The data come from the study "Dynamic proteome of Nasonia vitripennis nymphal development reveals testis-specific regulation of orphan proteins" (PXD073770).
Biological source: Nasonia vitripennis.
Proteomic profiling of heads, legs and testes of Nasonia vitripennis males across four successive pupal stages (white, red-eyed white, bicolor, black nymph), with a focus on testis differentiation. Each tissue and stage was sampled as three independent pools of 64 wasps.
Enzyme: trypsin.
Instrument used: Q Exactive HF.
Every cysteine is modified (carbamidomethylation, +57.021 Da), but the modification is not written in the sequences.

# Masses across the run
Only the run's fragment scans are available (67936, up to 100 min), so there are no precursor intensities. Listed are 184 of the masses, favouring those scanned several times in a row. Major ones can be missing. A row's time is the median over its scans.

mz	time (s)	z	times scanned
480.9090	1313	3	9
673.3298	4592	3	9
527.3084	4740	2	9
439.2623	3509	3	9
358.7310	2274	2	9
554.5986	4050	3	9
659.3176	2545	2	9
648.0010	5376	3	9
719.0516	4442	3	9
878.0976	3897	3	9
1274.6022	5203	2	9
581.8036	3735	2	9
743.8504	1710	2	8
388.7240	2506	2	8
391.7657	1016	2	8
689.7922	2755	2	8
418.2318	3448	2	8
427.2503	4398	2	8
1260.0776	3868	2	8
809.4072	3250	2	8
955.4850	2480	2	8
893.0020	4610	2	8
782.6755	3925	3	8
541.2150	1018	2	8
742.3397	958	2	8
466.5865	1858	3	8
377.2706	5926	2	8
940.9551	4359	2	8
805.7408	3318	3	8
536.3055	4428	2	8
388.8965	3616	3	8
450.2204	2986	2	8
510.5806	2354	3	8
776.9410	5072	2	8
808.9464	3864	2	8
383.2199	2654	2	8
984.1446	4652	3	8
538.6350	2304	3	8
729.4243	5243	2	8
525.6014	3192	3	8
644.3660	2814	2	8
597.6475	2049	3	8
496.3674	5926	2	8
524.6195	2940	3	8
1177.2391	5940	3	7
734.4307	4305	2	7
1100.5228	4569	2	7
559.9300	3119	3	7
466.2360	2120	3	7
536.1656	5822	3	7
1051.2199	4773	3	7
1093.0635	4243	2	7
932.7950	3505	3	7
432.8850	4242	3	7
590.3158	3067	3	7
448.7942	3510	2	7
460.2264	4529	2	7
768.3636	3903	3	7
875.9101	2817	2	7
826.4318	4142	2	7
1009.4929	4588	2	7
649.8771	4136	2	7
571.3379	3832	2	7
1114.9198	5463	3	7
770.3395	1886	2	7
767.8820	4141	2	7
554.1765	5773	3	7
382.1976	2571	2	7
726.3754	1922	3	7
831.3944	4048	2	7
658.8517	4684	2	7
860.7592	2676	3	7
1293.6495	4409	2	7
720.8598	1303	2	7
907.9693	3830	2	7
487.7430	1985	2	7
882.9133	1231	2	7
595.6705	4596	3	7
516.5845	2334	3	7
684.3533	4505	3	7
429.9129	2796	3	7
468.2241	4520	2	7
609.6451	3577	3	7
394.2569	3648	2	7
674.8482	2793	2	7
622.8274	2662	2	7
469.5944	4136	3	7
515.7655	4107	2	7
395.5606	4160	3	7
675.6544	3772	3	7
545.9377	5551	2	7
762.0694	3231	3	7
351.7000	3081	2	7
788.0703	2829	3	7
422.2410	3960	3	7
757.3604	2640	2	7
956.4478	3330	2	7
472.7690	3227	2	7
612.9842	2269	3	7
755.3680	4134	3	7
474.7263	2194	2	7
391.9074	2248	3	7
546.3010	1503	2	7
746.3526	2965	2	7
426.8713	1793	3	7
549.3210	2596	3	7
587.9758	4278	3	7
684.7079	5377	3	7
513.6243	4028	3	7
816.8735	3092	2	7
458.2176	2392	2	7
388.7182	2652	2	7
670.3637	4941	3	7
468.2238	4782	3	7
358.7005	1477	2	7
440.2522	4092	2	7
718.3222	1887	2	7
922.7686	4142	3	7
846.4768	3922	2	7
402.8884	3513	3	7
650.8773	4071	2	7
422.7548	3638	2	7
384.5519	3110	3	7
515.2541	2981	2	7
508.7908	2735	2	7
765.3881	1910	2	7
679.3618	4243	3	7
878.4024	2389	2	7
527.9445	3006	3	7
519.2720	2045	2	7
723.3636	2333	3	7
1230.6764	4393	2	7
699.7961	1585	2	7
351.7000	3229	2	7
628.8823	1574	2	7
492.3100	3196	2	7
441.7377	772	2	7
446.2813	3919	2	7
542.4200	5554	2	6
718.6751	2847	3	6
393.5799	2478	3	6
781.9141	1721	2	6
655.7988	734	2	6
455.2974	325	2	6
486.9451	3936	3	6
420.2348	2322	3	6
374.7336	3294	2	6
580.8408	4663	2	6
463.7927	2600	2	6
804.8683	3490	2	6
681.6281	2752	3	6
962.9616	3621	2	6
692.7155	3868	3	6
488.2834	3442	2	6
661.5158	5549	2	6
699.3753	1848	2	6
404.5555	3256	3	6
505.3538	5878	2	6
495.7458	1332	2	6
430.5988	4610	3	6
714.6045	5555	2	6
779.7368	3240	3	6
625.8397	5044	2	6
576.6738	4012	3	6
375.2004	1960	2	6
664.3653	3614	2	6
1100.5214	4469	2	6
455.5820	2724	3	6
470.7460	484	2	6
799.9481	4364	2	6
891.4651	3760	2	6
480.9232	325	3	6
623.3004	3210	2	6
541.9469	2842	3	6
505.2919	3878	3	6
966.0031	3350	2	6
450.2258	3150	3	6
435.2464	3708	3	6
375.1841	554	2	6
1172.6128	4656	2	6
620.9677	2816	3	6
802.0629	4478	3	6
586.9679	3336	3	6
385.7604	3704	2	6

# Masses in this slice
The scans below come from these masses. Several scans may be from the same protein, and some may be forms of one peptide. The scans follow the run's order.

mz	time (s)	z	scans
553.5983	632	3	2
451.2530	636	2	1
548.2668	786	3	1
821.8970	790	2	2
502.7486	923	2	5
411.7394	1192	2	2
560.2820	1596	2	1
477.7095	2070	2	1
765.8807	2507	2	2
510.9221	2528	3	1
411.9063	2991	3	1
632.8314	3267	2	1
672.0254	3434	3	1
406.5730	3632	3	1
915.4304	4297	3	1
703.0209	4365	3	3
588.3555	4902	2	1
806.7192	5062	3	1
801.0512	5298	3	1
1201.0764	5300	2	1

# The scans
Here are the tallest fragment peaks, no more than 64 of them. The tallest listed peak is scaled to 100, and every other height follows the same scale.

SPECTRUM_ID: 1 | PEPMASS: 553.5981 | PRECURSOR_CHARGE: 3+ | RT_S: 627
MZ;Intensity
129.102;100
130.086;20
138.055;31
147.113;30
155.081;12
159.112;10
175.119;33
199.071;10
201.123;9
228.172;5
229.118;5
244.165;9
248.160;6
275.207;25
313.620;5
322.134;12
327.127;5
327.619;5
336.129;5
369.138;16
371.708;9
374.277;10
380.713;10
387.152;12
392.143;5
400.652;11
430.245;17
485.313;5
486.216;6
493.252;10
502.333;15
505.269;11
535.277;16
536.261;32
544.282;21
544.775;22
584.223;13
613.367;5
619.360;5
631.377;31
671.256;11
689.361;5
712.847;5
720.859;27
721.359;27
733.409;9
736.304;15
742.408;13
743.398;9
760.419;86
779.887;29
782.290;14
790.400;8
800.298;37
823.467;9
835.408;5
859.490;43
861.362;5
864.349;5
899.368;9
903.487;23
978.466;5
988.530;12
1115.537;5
Interpretation: AM[Oxidation]HNNSEVEEQVKK
How sure: high, 99%
Annotation:
y1: 147.11
y2: 275.21
y3: 374.28
y4: 502.33
y5: 631.38
y6: 760.42
y6++: 380.71
y7: 859.49
y7++: 430.25
y8: 988.53
y12++: 720.86
b5: 584.22
b6: 671.26
b6++: 336.13
b7: 800.30
b7++: 400.65
b8: 899.37
y1-H2O: 129.10
y1-NH3: 130.09
y4-NH3: 485.31
y5-H2O: 613.37
y6-H2O: 742.41
y6-NH3: 743.40
y6-H2O++: 371.71
b2-CH4SO: 155.08
b6-H2O++: 327.13
b6-NH3++: 327.62
b7-CH4SO: 736.30
b7-H2O: 782.29
b7-NH3++: 392.14
internal EV-CO: 201.12
internal VK: 228.17
internal EV: 229.12
internal EEQ-H2O: 369.14
internal EEQ: 387.15
internal VEEQ: 486.22
y12++ 13C: 721.36

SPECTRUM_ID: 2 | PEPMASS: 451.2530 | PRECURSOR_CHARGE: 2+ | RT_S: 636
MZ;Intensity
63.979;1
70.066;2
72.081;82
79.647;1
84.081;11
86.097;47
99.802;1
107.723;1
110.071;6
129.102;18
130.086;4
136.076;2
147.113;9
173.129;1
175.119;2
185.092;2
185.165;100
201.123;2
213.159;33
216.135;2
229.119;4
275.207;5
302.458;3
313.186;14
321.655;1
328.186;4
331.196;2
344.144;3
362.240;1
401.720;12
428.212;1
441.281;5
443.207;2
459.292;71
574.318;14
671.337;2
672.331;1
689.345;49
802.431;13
Interpretation: VLDDPSKK
How sure: high, 99%
Annotation:
y1: 147.11
y2: 275.21
y3: 362.24
y4: 459.29
y5: 574.32
y6: 689.35
y7: 802.43
y7++: 401.72
b2: 213.16
b3: 328.19
y1-H2O: 129.10
y1-NH3: 130.09
y4-H2O: 441.28
y6-H2O: 671.34
a2: 185.17
internal PS: 185.09
internal LD-CO: 201.12
internal SK: 216.14
internal LD: 229.12
internal PSK: 313.19
internal LDD: 344.14
internal DPSK: 428.21
imm. P: 70.07
imm. V: 72.08
imm. K-NH3: 84.08
imm. L/I: 86.10

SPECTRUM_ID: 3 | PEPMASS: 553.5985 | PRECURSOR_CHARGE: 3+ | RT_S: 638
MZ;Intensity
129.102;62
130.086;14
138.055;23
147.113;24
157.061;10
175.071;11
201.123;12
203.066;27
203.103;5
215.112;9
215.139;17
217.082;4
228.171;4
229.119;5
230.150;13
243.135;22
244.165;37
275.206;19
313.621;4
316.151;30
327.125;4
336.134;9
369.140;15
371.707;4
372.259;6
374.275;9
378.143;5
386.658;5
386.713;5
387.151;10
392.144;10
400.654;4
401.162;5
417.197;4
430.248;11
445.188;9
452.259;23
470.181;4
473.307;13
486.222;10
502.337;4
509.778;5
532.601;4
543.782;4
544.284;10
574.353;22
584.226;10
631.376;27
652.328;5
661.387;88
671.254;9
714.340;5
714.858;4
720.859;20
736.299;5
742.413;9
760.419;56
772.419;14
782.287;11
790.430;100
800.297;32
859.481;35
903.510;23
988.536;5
Same precursor as scan 1 and at about the same time. The peaks in common include that scan's y3, y4, y5, y6, y7, y7++, y8 and y12++.
Interpretation: AM[Oxidation]HNNSEVEEQVKK
How sure: high, 99%
Annotation:
y1: 147.11
y2: 275.21
y3: 374.28
y4: 502.34
y5: 631.38
y6: 760.42
y7: 859.48
y7++: 430.25
y8: 988.54
y11++: 652.33
y12++: 720.86
b4: 470.18
b5: 584.23
b6: 671.25
b6++: 336.13
b7: 800.30
b7++: 400.65
y1-H2O: 129.10
y1-NH3: 130.09
y6-H2O: 742.41
y6-H2O++: 371.71
b6-H2O++: 327.13
b7-CH4SO: 736.30
b7-H2O: 782.29
b7-NH3++: 392.14
internal SEV: 316.15
internal EEQ-H2O: 369.14
internal EEQ: 387.15
internal VEEQ: 486.22

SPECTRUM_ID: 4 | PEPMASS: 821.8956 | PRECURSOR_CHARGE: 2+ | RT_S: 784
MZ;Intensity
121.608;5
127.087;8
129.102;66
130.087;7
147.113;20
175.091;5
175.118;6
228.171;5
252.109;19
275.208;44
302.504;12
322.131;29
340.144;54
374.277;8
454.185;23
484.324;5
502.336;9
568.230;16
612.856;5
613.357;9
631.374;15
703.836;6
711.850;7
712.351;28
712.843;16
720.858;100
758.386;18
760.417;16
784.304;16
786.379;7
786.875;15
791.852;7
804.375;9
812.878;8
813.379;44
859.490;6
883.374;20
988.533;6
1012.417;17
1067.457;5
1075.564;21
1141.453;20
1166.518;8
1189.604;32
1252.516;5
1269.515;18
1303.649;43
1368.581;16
Compared with scan 1, this peptide measures about 16.00 Da lighter. The peaks in common include scan 1's y2, y3, y4, y5, y6, y7, y8 and y12++. Moved by the same mass: that scan's b5 to 568.23, b7 to 784.30, b8 to 883.37.
Interpretation: AMHNNSEVEEQVKK
How sure: high, 99%
Annotation:
y1: 147.11
y2: 275.21
y3: 374.28
y4: 502.34
y5: 631.37
y6: 760.42
y7: 859.49
y8: 988.53
y9: 1075.56
y10: 1189.60
y11: 1303.65
y12++: 720.86
y13++: 786.38
b3: 340.14
b4: 454.19
b5: 568.23
b7: 784.30
b8: 883.37
b9: 1012.42
b10: 1141.45
b11: 1269.52
b12: 1368.58
y1-H2O: 129.10
y1-NH3: 130.09
y4-H2O: 484.32
y12-H2O++: 711.85
y12-NH3++: 712.35
b3-H2O: 322.13
a2: 175.09
prec-NH3++: 813.38
internal VK: 228.17
internal HN: 252.11

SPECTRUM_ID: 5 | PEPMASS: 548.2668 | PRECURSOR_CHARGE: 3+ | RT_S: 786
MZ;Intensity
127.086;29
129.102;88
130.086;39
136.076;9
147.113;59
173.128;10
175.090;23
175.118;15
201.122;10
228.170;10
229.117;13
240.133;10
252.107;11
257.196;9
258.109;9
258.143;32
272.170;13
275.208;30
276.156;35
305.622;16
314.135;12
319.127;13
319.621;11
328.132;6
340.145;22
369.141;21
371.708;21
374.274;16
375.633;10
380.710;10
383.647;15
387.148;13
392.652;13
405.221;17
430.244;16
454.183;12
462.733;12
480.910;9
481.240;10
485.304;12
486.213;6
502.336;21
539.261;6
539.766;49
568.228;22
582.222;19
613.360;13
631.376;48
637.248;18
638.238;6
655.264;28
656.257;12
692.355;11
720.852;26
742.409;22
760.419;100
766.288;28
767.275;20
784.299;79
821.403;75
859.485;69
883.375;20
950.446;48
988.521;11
Same neutral mass as scan 4, at another charge and at about the same time. Shared peaks include scan 4's y2, y3, y4, y5, y6, y7, y8 and y12++.
Interpretation: AMHNNSEVEEQVKK
How sure: high, 99%
Annotation:
y1: 147.11
y2: 275.21
y3: 374.27
y4: 502.34
y5: 631.38
y6: 760.42
y6++: 380.71
y7: 859.49
y7++: 430.24
y8: 988.52
y12++: 720.85
b3: 340.15
b4: 454.18
b5: 568.23
b6: 655.26
b6++: 328.13
b7: 784.30
b7++: 392.65
b8: 883.38
y1-H2O: 129.10
y1-NH3: 130.09
y2-H2O: 257.20
y4-NH3: 485.30
y5-H2O: 613.36
y6-H2O: 742.41
y6-H2O++: 371.71
b6-H2O: 637.25
b6-NH3: 638.24
b6-H2O++: 319.13
b6-NH3++: 319.62
b7-H2O: 766.29
b7-NH3: 767.28
b7-H2O++: 383.65
a2: 175.09
internal EV-CO: 201.12
internal VK: 228.17
internal EV: 229.12
internal HN: 252.11
internal EQ: 258.11
internal EEQ-H2O: 369.14
internal EEQ: 387.15

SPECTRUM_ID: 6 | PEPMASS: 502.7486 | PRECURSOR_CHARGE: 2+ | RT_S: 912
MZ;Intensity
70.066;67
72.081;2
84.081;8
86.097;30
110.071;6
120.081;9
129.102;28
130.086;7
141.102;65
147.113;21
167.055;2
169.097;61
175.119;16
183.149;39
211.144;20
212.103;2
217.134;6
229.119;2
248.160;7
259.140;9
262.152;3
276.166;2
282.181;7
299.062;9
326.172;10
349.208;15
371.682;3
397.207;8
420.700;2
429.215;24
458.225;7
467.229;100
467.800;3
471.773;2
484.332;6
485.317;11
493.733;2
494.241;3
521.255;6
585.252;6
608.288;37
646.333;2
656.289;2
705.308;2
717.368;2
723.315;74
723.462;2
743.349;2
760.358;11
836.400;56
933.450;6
Interpretation: APLDSGDTTK
How sure: high, 99%
Annotation:
y1: 147.11
y2: 248.16
y3: 349.21
y5: 521.26
y6: 608.29
y7: 723.32
y8: 836.40
y9: 933.45
y9++: 467.23
b2: 169.10
b3: 282.18
b4: 397.21
b7: 656.29
y1-H2O: 129.10
y1-NH3: 130.09
y7-H2O: 705.31
y9-H2O++: 458.23
a2: 141.10
internal PL-CO: 183.15
internal PL: 211.14
internal LD: 229.12
internal PLD: 326.17
internal PLDSGD: 585.25
imm. P: 70.07
imm. K-NH3: 84.08
imm. L/I: 86.10

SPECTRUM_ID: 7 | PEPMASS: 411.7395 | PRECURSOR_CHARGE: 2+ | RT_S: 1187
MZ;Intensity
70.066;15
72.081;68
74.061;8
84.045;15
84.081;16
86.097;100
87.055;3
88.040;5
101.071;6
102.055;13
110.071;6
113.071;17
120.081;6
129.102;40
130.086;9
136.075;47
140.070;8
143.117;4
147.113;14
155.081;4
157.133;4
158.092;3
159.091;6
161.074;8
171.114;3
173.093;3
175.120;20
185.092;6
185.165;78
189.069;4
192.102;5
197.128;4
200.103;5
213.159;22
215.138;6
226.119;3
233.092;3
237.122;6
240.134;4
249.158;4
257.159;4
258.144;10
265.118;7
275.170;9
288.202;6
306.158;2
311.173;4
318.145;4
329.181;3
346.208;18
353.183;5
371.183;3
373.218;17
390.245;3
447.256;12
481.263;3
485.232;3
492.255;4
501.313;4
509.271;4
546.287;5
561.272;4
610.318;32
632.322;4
Interpretation: VLYTAQK
How sure: high, 99%
Annotation:
y1: 147.11
y2: 275.17
y3: 346.21
y4: 447.26
y5: 610.32
b2: 213.16
y1-H2O: 129.10
y1-NH3: 130.09
y2-H2O: 257.16
y2-NH3: 258.14
y3-NH3: 329.18
a2: 185.17
internal TA-H2O: 155.08
internal TA: 173.09
internal AQ: 200.10
internal YT-CO: 237.12
internal YT: 265.12
imm. V: 72.08
imm. T: 74.06
imm. Q-NH3: 84.05
imm. K-NH3: 84.08
imm. L/I: 86.10
imm. Q: 101.07
imm. Y: 136.08

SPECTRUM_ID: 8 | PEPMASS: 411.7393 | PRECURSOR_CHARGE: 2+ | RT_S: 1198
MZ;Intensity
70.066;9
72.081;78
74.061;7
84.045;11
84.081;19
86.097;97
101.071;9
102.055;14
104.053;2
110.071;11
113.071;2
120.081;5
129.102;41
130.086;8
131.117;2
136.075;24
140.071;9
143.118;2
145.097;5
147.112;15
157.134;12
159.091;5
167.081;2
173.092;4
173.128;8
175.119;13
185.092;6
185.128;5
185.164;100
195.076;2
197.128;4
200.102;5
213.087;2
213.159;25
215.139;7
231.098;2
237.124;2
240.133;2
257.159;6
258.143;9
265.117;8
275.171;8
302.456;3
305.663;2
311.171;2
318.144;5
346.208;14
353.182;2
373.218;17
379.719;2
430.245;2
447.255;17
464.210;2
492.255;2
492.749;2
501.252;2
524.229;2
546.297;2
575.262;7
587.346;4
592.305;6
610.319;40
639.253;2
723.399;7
The same precursor as scan 7 and at about the same time. The peaks in common include scan 7's b2, y1, y2, y3, y4 and y5.
Interpretation: VLYTAQK
How sure: high, 99%
Annotation:
y1: 147.11
y2: 275.17
y3: 346.21
y4: 447.26
y5: 610.32
y5++: 305.66
y6: 723.40
b2: 213.16
y1-H2O: 129.10
y1-NH3: 130.09
y2-H2O: 257.16
y2-NH3: 258.14
y5-H2O: 592.31
a2: 185.16
internal TA-CO: 145.10
internal TA: 173.09
internal AQ: 200.10
internal YT-CO: 237.12
internal YT: 265.12
internal YTAQ: 464.21
imm. V: 72.08
imm. T: 74.06
imm. Q-NH3: 84.05
imm. K-NH3: 84.08
imm. L/I: 86.10
imm. Q: 101.07
imm. Y: 136.08

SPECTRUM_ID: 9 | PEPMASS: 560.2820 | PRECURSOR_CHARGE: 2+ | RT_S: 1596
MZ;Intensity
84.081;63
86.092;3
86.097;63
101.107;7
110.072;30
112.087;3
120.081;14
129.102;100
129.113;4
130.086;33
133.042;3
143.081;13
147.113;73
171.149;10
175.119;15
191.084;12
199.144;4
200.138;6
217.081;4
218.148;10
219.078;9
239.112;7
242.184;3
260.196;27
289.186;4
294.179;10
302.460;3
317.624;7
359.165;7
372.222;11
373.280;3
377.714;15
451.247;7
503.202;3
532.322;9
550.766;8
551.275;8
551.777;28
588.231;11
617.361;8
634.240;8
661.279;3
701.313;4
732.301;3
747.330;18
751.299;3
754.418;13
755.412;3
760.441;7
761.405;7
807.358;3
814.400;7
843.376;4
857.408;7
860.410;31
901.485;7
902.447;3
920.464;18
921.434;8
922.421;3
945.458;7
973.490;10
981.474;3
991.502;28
Interpretation: SMFHNTIAAK
How sure: medium, 80%
Annotation:
y1: 147.11
y2: 218.15
y3: 289.19
y6: 617.36
y7: 754.42
y7++: 377.71
y8: 901.49
y8++: 451.25
b2: 219.08
b4: 503.20
y1-H2O: 129.10
y1-NH3: 130.09
a2: 191.08
prec-H2O++: 551.28
prec-NH3++: 551.78
imm. K-NH3: 84.08
imm. L/I: 86.10
imm. K: 101.11
imm. H: 110.07
imm. F: 120.08
Looks chimeric with: KACNCLLLK (2+), giving b2 200.14, y2 260.20, y3 373.28, b5 634.24, b6 747.33, y6 760.44, b7 860.41, y7 920.46, b8 973.49, y8 991.50

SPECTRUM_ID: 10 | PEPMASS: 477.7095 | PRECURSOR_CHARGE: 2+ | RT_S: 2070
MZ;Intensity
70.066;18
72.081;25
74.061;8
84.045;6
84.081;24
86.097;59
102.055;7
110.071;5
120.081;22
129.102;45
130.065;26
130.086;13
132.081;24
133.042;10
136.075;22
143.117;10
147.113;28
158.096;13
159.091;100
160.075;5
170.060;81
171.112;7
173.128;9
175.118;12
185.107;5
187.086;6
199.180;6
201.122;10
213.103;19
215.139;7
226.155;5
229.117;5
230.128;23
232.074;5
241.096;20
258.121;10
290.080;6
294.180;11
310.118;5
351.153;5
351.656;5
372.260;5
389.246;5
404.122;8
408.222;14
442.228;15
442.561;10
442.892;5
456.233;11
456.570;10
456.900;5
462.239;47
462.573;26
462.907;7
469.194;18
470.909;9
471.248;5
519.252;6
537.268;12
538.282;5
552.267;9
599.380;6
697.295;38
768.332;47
Interpretation: WACENFK
How sure: high, 99%
Annotation:
y1: 147.11
y2: 294.18
y3: 408.22
y4: 537.27
y5: 697.30
y6: 768.33
b2: 258.12
y1-H2O: 129.10
y1-NH3: 130.09
y4-H2O: 519.25
a2: 230.13
prec-NH3++: 469.19
internal CEN: 404.12
imm. E-H2O: 84.05
imm. K-NH3: 84.08
imm. E: 102.06
imm. F: 120.08
imm. C(cam): 133.04
imm. W: 159.09

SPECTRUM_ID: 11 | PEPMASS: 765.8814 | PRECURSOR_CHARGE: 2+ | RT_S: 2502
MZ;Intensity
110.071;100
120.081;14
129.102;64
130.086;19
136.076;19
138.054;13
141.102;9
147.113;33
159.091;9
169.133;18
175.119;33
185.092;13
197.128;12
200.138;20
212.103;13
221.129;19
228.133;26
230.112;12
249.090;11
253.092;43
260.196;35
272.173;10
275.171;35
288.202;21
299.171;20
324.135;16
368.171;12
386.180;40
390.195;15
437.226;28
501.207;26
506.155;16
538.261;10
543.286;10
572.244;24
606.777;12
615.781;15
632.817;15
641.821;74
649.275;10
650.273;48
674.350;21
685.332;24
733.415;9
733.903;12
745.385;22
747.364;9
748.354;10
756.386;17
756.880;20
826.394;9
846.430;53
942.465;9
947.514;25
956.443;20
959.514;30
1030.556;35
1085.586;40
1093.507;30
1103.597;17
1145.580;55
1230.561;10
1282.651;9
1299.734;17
Interpretation: TFHDALTAGNLDGAK
How sure: high, 99%
Annotation:
y1: 147.11
y3: 275.17
y4: 390.20
y7: 674.35
y8: 745.39
y9: 846.43
y10: 959.51
y11: 1030.56
y12: 1145.58
y13: 1282.65
y13++: 641.82
b3: 386.18
b4: 501.21
b5: 572.24
b6: 685.33
y1-H2O: 129.10
y1-NH3: 130.09
y2-H2O: 200.14
y13-H2O++: 632.82
b3-H2O: 368.17
a2: 221.13
prec-H2O++: 756.88
internal TAG-H2O: 212.10
internal NL: 228.13
internal TAG: 230.11
internal HD: 253.09
imm. H: 110.07
imm. F: 120.08

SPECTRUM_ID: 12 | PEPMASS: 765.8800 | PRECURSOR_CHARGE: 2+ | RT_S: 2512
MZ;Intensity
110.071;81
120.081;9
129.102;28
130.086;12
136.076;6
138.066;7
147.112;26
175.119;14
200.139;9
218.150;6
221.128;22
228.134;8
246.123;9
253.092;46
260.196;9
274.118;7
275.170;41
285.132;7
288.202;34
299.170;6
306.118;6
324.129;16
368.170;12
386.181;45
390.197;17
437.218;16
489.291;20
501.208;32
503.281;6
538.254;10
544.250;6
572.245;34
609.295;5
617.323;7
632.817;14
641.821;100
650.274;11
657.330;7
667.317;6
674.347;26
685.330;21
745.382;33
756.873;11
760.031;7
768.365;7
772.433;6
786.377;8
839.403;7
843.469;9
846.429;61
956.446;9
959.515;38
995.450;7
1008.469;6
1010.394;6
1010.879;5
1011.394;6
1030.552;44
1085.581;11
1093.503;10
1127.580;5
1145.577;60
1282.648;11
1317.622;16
The same precursor as scan 11 and at about the same time. Recurring here: that scan's y4, y7, y8, y9, y10, y11, y12 and y13++.
Interpretation: TFHDALTAGNLDGAK
How sure: high, 99%
Annotation:
y1: 147.11
y2: 218.15
y3: 275.17
y4: 390.20
y5: 503.28
y6: 617.32
y7: 674.35
y8: 745.38
y9: 846.43
y10: 959.52
y11: 1030.55
y12: 1145.58
y13++: 641.82
b3: 386.18
b4: 501.21
b5: 572.25
b6: 685.33
b7: 786.38
y1-H2O: 129.10
y1-NH3: 130.09
y2-H2O: 200.14
y13-H2O++: 632.82
b3-H2O: 368.17
b6-H2O: 667.32
b7-H2O: 768.37
b8-H2O: 839.40
a2: 221.13
a5: 544.25
a6: 657.33
prec-H2O++: 756.87
internal NL: 228.13
internal HD: 253.09
internal FH: 285.13
internal HDA: 324.13
imm. H: 110.07
imm. F: 120.08

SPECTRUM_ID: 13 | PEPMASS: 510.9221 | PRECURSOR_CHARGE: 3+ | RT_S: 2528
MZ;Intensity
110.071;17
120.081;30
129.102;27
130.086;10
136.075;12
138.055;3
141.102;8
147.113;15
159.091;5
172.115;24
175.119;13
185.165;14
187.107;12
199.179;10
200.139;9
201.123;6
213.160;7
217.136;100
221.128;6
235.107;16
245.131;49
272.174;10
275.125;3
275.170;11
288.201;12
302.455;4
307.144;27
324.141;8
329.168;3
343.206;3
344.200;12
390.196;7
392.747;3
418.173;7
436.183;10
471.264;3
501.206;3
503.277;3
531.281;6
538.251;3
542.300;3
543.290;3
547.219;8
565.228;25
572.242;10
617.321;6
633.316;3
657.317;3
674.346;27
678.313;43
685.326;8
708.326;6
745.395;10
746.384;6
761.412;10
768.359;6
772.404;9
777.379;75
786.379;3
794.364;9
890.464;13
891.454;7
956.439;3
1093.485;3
The same neutral mass as scan 12, in a different charge state and at about the same time. Recurring here: that scan's b6, b7, y1, y3, y4, y5, y6 and y7.
Interpretation: TFHDALTAGNLDGAK
How sure: high, 99%
Annotation:
y1: 147.11
y3: 275.17
y4: 390.20
y5: 503.28
y6: 617.32
y7: 674.35
b4: 501.21
b5: 572.24
b6: 685.33
b7: 786.38
b13++: 657.32
y1-H2O: 129.10
y1-NH3: 130.09
y2-H2O: 200.14
y2-NH3: 201.12
y7-NH3++: 329.17
y13-NH3++: 633.32
b7-H2O: 768.36
a2: 221.13
imm. H: 110.07
imm. F: 120.08

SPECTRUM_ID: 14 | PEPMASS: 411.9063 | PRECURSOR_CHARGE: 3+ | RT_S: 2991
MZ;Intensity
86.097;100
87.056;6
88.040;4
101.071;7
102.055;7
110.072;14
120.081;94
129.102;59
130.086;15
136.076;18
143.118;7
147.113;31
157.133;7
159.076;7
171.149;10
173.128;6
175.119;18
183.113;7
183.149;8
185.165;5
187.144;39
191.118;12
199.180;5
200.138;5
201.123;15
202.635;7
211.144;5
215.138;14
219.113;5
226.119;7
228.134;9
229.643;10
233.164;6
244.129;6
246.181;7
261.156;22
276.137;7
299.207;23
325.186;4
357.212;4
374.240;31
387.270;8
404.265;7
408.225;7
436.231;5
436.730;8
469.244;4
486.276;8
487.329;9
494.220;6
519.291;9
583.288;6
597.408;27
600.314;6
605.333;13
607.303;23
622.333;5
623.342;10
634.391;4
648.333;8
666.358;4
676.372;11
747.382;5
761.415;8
Interpretation: KM[Oxidation]PLNFILNK
How sure: high, 99%
Annotation:
y1: 147.11
y2: 261.16
y3: 374.24
y4: 487.33
y5: 634.39
b2: 276.14
b4: 486.28
b5: 600.31
b6: 747.38
y1-H2O: 129.10
y1-NH3: 130.09
y2-NH3: 244.13
y3-NH3: 357.21
b4-NH3: 469.24
b5-NH3: 583.29
internal PL-CO: 183.15
internal LN-CO: 200.14
internal PL: 211.14
internal LN: 228.13
internal PLN: 325.19
imm. L/I: 86.10
imm. N: 87.06
imm. F: 120.08

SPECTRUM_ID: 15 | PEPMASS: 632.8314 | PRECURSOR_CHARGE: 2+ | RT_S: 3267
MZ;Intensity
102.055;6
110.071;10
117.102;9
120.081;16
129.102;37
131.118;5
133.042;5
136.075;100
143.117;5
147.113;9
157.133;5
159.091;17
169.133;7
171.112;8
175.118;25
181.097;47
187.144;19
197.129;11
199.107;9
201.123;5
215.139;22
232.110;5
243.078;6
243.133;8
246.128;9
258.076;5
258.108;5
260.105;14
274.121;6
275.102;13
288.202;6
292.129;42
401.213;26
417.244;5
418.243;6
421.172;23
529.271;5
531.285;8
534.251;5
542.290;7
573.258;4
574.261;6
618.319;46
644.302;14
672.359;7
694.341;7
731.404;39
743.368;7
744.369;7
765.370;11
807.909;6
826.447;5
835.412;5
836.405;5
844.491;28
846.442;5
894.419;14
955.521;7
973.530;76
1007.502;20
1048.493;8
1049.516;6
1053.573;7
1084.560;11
Interpretation: YQELISNLER
How sure: high, 99%
Annotation:
y1: 175.12
y3: 417.24
y4: 531.29
y5: 618.32
y6: 731.40
y7: 844.49
y8: 973.53
b2: 292.13
b3: 421.17
b4: 534.25
y8-H2O: 955.52
y9-NH3: 1084.56
y9-H2O++: 542.29
b2-H2O: 274.12
b2-NH3: 275.10
internal IS: 201.12
internal EL-CO: 215.14
internal EL: 243.13
internal QE: 258.11
imm. E: 102.06
imm. Y: 136.08

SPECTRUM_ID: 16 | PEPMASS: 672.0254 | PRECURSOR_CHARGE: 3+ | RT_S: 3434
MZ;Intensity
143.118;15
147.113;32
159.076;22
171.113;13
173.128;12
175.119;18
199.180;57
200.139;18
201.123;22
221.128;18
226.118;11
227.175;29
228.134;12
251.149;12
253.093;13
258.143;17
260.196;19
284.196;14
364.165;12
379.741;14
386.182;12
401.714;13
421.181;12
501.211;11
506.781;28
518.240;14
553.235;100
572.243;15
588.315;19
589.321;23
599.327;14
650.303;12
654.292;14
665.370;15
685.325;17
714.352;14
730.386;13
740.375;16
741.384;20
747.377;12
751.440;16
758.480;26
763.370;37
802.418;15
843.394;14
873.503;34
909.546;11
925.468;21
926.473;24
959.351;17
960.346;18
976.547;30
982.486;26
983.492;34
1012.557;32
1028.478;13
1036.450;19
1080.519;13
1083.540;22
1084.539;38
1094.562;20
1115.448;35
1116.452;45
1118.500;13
Relative to scan 11, the neutral mass is about 483.31 Da heavier. Shared peaks include scan 11's b3, b4, b5, b6 and y1. Moved by the same mass: that scan's y3 to 758.48 (y7 here), y4 to 873.50 (y8 here).
Interpretation: TFHDALTAGNLDGAKEILK
How sure: high, 99%
Annotation:
y1: 147.11
y2: 260.20
y7: 758.48
y7++: 379.74
y8: 873.50
y13++: 665.37
y17+++: 589.32
b3: 386.18
b4: 501.21
b5: 572.24
b6: 685.33
b10: 1028.48
b18-H2O++: 925.47
a2: 221.13

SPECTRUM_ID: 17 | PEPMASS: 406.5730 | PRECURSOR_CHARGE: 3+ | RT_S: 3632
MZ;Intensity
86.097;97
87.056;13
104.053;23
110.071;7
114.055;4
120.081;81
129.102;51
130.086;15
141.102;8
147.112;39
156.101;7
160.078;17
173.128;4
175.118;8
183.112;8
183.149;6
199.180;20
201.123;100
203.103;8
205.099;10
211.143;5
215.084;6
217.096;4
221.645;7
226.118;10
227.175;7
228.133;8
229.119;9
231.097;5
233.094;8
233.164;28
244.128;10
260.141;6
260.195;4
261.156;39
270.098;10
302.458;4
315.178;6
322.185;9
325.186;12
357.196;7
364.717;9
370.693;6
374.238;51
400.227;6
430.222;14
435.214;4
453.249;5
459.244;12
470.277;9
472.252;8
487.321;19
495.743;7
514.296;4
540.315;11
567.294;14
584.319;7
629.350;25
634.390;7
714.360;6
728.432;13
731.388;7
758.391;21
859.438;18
Against scan 14, this peptide measures about 16.00 Da lighter. The peaks in common include that scan's y1, y2, y3, y4 and y5. Shifted by that mass: scan 14's b2 to 260.14, b4 to 470.28, b5 to 584.32, b6 to 731.39.
Interpretation: KMPLNFILNK
How sure: high, 99%
Annotation:
y1: 147.11
y2: 261.16
y3: 374.24
y4: 487.32
y5: 634.39
b2: 260.14
b3: 357.20
b4: 470.28
b5: 584.32
b6: 731.39
y1-H2O: 129.10
y1-NH3: 130.09
y2-NH3: 244.13
b4-NH3: 453.25
b5-NH3: 567.29
b6-NH3: 714.36
internal PL-CO: 183.15
internal IL-CO: 199.18
internal PL: 211.14
internal IL: 227.18
internal LN: 228.13
internal PLN: 325.19
internal PLNF: 472.25
imm. L/I: 86.10
imm. N: 87.06
imm. M: 104.05
imm. F: 120.08
Looks chimeric with: DIMTEGLHFR (3+), giving y1 175.12, b2 229.12, y2 322.19, y3 459.24, y5 629.35, y6 758.39, y7 859.44

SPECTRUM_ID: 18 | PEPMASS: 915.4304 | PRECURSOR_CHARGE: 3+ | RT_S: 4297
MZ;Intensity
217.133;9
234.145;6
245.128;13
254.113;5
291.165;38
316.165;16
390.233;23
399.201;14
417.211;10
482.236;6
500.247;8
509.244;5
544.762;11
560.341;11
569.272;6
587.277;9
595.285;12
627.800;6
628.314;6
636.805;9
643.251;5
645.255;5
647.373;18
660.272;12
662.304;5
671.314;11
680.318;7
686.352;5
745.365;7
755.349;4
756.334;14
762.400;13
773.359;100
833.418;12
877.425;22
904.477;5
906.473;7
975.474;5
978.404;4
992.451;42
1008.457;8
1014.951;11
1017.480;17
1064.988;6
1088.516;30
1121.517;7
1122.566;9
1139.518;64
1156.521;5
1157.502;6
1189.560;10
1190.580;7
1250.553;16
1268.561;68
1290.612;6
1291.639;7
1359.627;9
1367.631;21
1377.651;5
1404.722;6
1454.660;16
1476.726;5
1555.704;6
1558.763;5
Interpretation: KCNQEIPFATTSVEFDDDSGLVGSK
How sure: high, 99%
Annotation:
y2: 234.15
y3: 291.17
y4: 390.23
y6: 560.34
y7: 647.37
y8: 762.40
y9: 877.43
y10: 992.45
y11: 1139.52
y12: 1268.56
y13: 1367.63
y14: 1454.66
y15: 1555.70
b5: 660.27
b6: 773.36
b8: 1017.48
b8++: 509.24
b9: 1088.52
b9++: 544.76
b10: 1189.56
b10++: 595.29
b11: 1290.61
b12: 1377.65
y8-NH3: 745.37
y11-H2O: 1121.52
y12-H2O: 1250.55
b5-NH3: 643.25
b6-H2O: 755.35
b6-NH3: 756.33
b11-H2O++: 636.81
b12-H2O: 1359.63
b12-H2O++: 680.32
internal PF-CO: 217.13
internal PF: 245.13
internal PFA: 316.17
internal PFAT: 417.21

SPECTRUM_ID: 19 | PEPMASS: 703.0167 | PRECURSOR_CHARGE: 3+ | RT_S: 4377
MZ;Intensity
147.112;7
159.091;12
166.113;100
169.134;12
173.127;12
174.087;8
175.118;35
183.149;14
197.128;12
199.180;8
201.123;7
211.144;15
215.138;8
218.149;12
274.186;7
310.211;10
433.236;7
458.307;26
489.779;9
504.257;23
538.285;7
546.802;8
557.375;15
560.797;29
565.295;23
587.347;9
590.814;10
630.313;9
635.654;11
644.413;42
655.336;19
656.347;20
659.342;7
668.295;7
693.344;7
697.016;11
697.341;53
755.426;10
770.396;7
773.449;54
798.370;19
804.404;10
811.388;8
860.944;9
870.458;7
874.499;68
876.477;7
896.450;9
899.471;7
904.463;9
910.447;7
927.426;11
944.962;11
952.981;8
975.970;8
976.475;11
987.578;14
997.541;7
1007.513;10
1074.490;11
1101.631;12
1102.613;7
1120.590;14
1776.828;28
Interpretation: NSPDRIDEFFNVLNDRR
How sure: fairly high, 90%
Annotation:
y1: 175.12
y2++: 166.11
y9++: 590.81
y10++: 655.34
b7: 798.37
b8: 927.43
b9: 1074.49
b11++: 668.30
b15: 1776.83
y5-NH3: 656.35
y6-NH3: 755.43
y14-NH3++: 896.45
y15-NH3++: 944.96
a2: 174.09
prec-H2O+++: 697.02
prec-NH3+++: 697.34
Looks chimeric with: LPVIQHNGFNLTESVAIVR (3+), giving b2 211.14, y2 274.19, b3 310.21, y4 458.31, y5 557.38, y6 644.41, y7 773.45, y8 874.50, y9 987.58, y10 1101.63, b10 1120.59

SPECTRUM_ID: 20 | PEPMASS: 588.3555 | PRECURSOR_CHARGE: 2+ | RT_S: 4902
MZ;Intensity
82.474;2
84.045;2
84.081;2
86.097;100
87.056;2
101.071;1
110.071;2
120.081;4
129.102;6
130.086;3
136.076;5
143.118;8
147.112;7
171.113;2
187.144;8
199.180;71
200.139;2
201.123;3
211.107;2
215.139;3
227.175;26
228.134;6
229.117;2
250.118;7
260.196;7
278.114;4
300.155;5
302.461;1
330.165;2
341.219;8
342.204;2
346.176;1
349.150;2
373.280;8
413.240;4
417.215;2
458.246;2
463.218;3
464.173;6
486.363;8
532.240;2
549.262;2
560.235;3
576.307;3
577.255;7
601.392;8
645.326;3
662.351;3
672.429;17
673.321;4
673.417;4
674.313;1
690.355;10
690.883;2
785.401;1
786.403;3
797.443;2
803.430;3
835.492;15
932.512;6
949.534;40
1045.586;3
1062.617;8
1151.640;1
Interpretation: ILNYADLLLK
How sure: high, 99%
Annotation:
y1: 147.11
y2: 260.20
y3: 373.28
y4: 486.36
y5: 601.39
y6: 672.43
y7: 835.49
y8: 949.53
y9: 1062.62
b2: 227.18
b3: 341.22
b7: 803.43
y1-H2O: 129.10
y1-NH3: 130.09
y8-NH3: 932.51
y9-NH3: 1045.59
b6-NH3: 673.32
b7-NH3: 786.40
a2: 199.18
internal LN-CO: 200.14
internal DL-CO: 201.12
internal LN: 228.13
internal DL: 229.12
internal NY-CO: 250.12
internal NY: 278.11
internal ADL: 300.16
internal DLL: 342.20
internal NYA: 349.15
internal ADLL: 413.24
internal YADL: 463.22
imm. K-NH3: 84.08
imm. L/I: 86.10
imm. N: 87.06
imm. Y: 136.08

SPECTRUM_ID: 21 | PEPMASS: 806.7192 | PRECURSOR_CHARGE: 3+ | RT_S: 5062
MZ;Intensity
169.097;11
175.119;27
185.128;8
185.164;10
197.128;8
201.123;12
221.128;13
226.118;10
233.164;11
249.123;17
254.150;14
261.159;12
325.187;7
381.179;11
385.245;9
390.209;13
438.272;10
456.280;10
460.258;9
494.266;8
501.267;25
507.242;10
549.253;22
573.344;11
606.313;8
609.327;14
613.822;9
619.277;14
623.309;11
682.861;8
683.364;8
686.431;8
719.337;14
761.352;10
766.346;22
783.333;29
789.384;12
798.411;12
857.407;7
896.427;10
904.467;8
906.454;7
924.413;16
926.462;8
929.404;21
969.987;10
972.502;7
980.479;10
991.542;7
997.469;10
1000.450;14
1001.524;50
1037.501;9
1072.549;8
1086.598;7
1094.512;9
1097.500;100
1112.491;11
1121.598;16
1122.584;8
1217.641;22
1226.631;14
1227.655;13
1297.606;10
Interpretation: LFAQLIENNDFDTLCEIM[Oxidation]SK with an M+1 precursor
How sure: fairly high, 95%
Annotation:
y3: 381.18
y4: 494.27
y5: 623.31
y6: 783.33
y7: 896.43
y8: 997.47
y9: 1112.49
b2: 261.16
b4: 460.26
b5: 573.34
b6: 686.43
y6-CH4SO: 719.34
a2: 233.16

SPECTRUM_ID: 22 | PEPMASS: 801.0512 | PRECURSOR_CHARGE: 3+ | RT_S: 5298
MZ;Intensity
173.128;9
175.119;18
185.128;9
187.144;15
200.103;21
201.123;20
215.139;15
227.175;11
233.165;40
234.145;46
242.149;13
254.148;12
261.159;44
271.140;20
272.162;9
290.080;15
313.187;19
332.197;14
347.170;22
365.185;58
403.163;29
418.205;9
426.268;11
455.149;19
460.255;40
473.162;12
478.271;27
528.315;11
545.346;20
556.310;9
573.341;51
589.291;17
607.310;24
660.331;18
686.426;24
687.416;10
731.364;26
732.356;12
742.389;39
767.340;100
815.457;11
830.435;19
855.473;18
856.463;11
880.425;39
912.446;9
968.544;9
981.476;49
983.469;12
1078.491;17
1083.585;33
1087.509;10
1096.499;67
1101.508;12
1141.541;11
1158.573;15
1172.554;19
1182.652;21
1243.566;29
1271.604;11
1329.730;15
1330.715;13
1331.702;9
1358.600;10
Interpretation: LFAQLIENNDFDTLCEIMSK
How sure: high, 99%
Annotation:
y2: 234.15
y3: 365.19
y4: 478.27
y5: 607.31
y6: 767.34
y7: 880.43
y8: 981.48
y9: 1096.50
y10: 1243.57
y11: 1358.60
b2: 261.16
b3: 332.20
b4: 460.26
b5: 573.34
b6: 686.43
b7: 815.46
b10: 1158.57
y3-H2O: 347.17
y9-H2O: 1078.49
b5-NH3: 556.31
b10-NH3: 1141.54
a2: 233.17
a5: 545.35
internal TL-CO: 187.14
internal AQ: 200.10
internal TL: 215.14
internal LI: 227.18
internal QL: 242.15
internal CE: 290.08
internal AQL: 313.19
internal LCE: 403.16
internal AQLI: 426.27
internal ENND: 473.16

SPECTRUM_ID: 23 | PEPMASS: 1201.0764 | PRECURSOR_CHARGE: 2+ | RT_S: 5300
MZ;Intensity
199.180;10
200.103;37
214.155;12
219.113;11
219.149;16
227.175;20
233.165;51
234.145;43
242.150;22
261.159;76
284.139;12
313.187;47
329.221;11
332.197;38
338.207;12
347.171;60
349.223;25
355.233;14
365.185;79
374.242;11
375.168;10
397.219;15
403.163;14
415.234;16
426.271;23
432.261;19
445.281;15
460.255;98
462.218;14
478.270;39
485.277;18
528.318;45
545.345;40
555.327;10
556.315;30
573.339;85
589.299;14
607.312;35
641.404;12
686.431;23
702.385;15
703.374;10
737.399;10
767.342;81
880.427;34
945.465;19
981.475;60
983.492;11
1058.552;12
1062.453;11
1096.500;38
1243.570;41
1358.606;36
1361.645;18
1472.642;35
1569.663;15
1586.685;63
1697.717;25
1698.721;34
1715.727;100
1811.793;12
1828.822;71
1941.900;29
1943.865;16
The same neutral mass as scan 22, at another charge and at about the same time. The peaks in common include that scan's y4, y5, y6, y7, y8, y9, y10 and y11.
Interpretation: LFAQLIENNDFDTLCEIMSK
How sure: high, 99%
Annotation:
y2: 234.15
y3: 365.19
y4: 478.27
y5: 607.31
y6: 767.34
y7: 880.43
y8: 981.48
y9: 1096.50
y10: 1243.57
y11: 1358.61
y12: 1472.64
y13: 1586.69
y14: 1715.73
y15: 1828.82
y16: 1941.90
b2: 261.16
b3: 332.20
b4: 460.26
b5: 573.34
b6: 686.43
y3-H2O: 347.17
y5-H2O: 589.30
y13-NH3: 1569.66
y14-H2O: 1697.72
y15-NH3: 1811.79
b5-H2O: 555.33
b5-NH3: 556.32
a2: 233.17
a4: 432.26
a5: 545.35
internal LI-CO: 199.18
internal AQ: 200.10
internal QL-CO: 214.16
internal FA: 219.11
internal LI: 227.18
internal QL: 242.15
internal AQL: 313.19
internal QLI: 355.23
internal TLC: 375.17
internal LCE: 403.16
internal AQLI: 426.27
y14-H2O 13C: 1698.72

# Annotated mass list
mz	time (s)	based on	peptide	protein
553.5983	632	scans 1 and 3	AM[Oxidation]HNNSEVEEQVKK	Leucine-rich PPR motif-containing protein, mitochondrial (A0A7M7LV84)
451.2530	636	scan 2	VLDDPSKK	Leucine-rich PPR motif-containing protein, mitochondrial (A0A7M7LV84)
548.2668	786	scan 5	AMHNNSEVEEQVKK	Leucine-rich PPR motif-containing protein, mitochondrial (A0A7M7LV84)
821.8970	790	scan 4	AMHNNSEVEEQVKK	Leucine-rich PPR motif-containing protein, mitochondrial (A0A7M7LV84)
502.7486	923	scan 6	APLDSGDTTK	Leucine-rich PPR motif-containing protein, mitochondrial (A0A7M7LV84)
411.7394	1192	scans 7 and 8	VLYTAQK	Leucine-rich PPR motif-containing protein, mitochondrial (A0A7M7LV84)
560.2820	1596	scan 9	SMFHNTIAAK (uncertain)	Leucine-rich PPR motif-containing protein, mitochondrial (A0A7M7LV84), if the peptide is right
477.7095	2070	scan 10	WACENFK	Leucine-rich PPR motif-containing protein, mitochondrial (A0A7M7LV84)
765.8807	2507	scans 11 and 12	TFHDALTAGNLDGAK	Leucine-rich PPR motif-containing protein, mitochondrial (A0A7M7LV84)
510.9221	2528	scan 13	TFHDALTAGNLDGAK	Leucine-rich PPR motif-containing protein, mitochondrial (A0A7M7LV84)
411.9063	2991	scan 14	KM[Oxidation]PLNFILNK	Leucine-rich PPR motif-containing protein, mitochondrial (A0A7M7LV84)
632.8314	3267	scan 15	YQELISNLER	Leucine-rich PPR motif-containing protein, mitochondrial (A0A7M7LV84)
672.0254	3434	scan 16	TFHDALTAGNLDGAKEILK	Leucine-rich PPR motif-containing protein, mitochondrial (A0A7M7LV84)
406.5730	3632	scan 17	KMPLNFILNK	Leucine-rich PPR motif-containing protein, mitochondrial (A0A7M7LV84)
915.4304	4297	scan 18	KCNQEIPFATTSVEFDDDSGLVGSK	Leucine-rich PPR motif-containing protein, mitochondrial (A0A7M7LV84)
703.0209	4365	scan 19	NSPDRIDEFFNVLNDRR	Leucine-rich PPR motif-containing protein, mitochondrial (A0A7M7LV84)
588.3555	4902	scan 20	ILNYADLLLK	Leucine-rich PPR motif-containing protein, mitochondrial (A0A7M7LV84)
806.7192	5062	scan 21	LFAQLIENNDFDTLCEIM[Oxidation]SK with an M+1 precursor	Leucine-rich PPR motif-containing protein, mitochondrial (A0A7M7LV84)
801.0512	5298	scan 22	LFAQLIENNDFDTLCEIMSK	Leucine-rich PPR motif-containing protein, mitochondrial (A0A7M7LV84)
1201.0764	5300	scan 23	LFAQLIENNDFDTLCEIMSK	Leucine-rich PPR motif-containing protein, mitochondrial (A0A7M7LV84)

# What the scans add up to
- Scans 1, 2, 3, 4, 5, 6, 7, 8, 10, 11, 12, 13, 14, 15, 16, 17, 18, 19, 20, 21, 22 and 23: 13 peptides of Leucine-rich PPR motif-containing protein, mitochondrial (A0A7M7LV84). These scans cover residues 754-763, 799-815, 831-840, 847-853, 923-929, 1001-1044, 1096-1115, 1123-1132, 1140-1157 and 1173-1186 of its 1339 residues. Scan 9 may belong here too.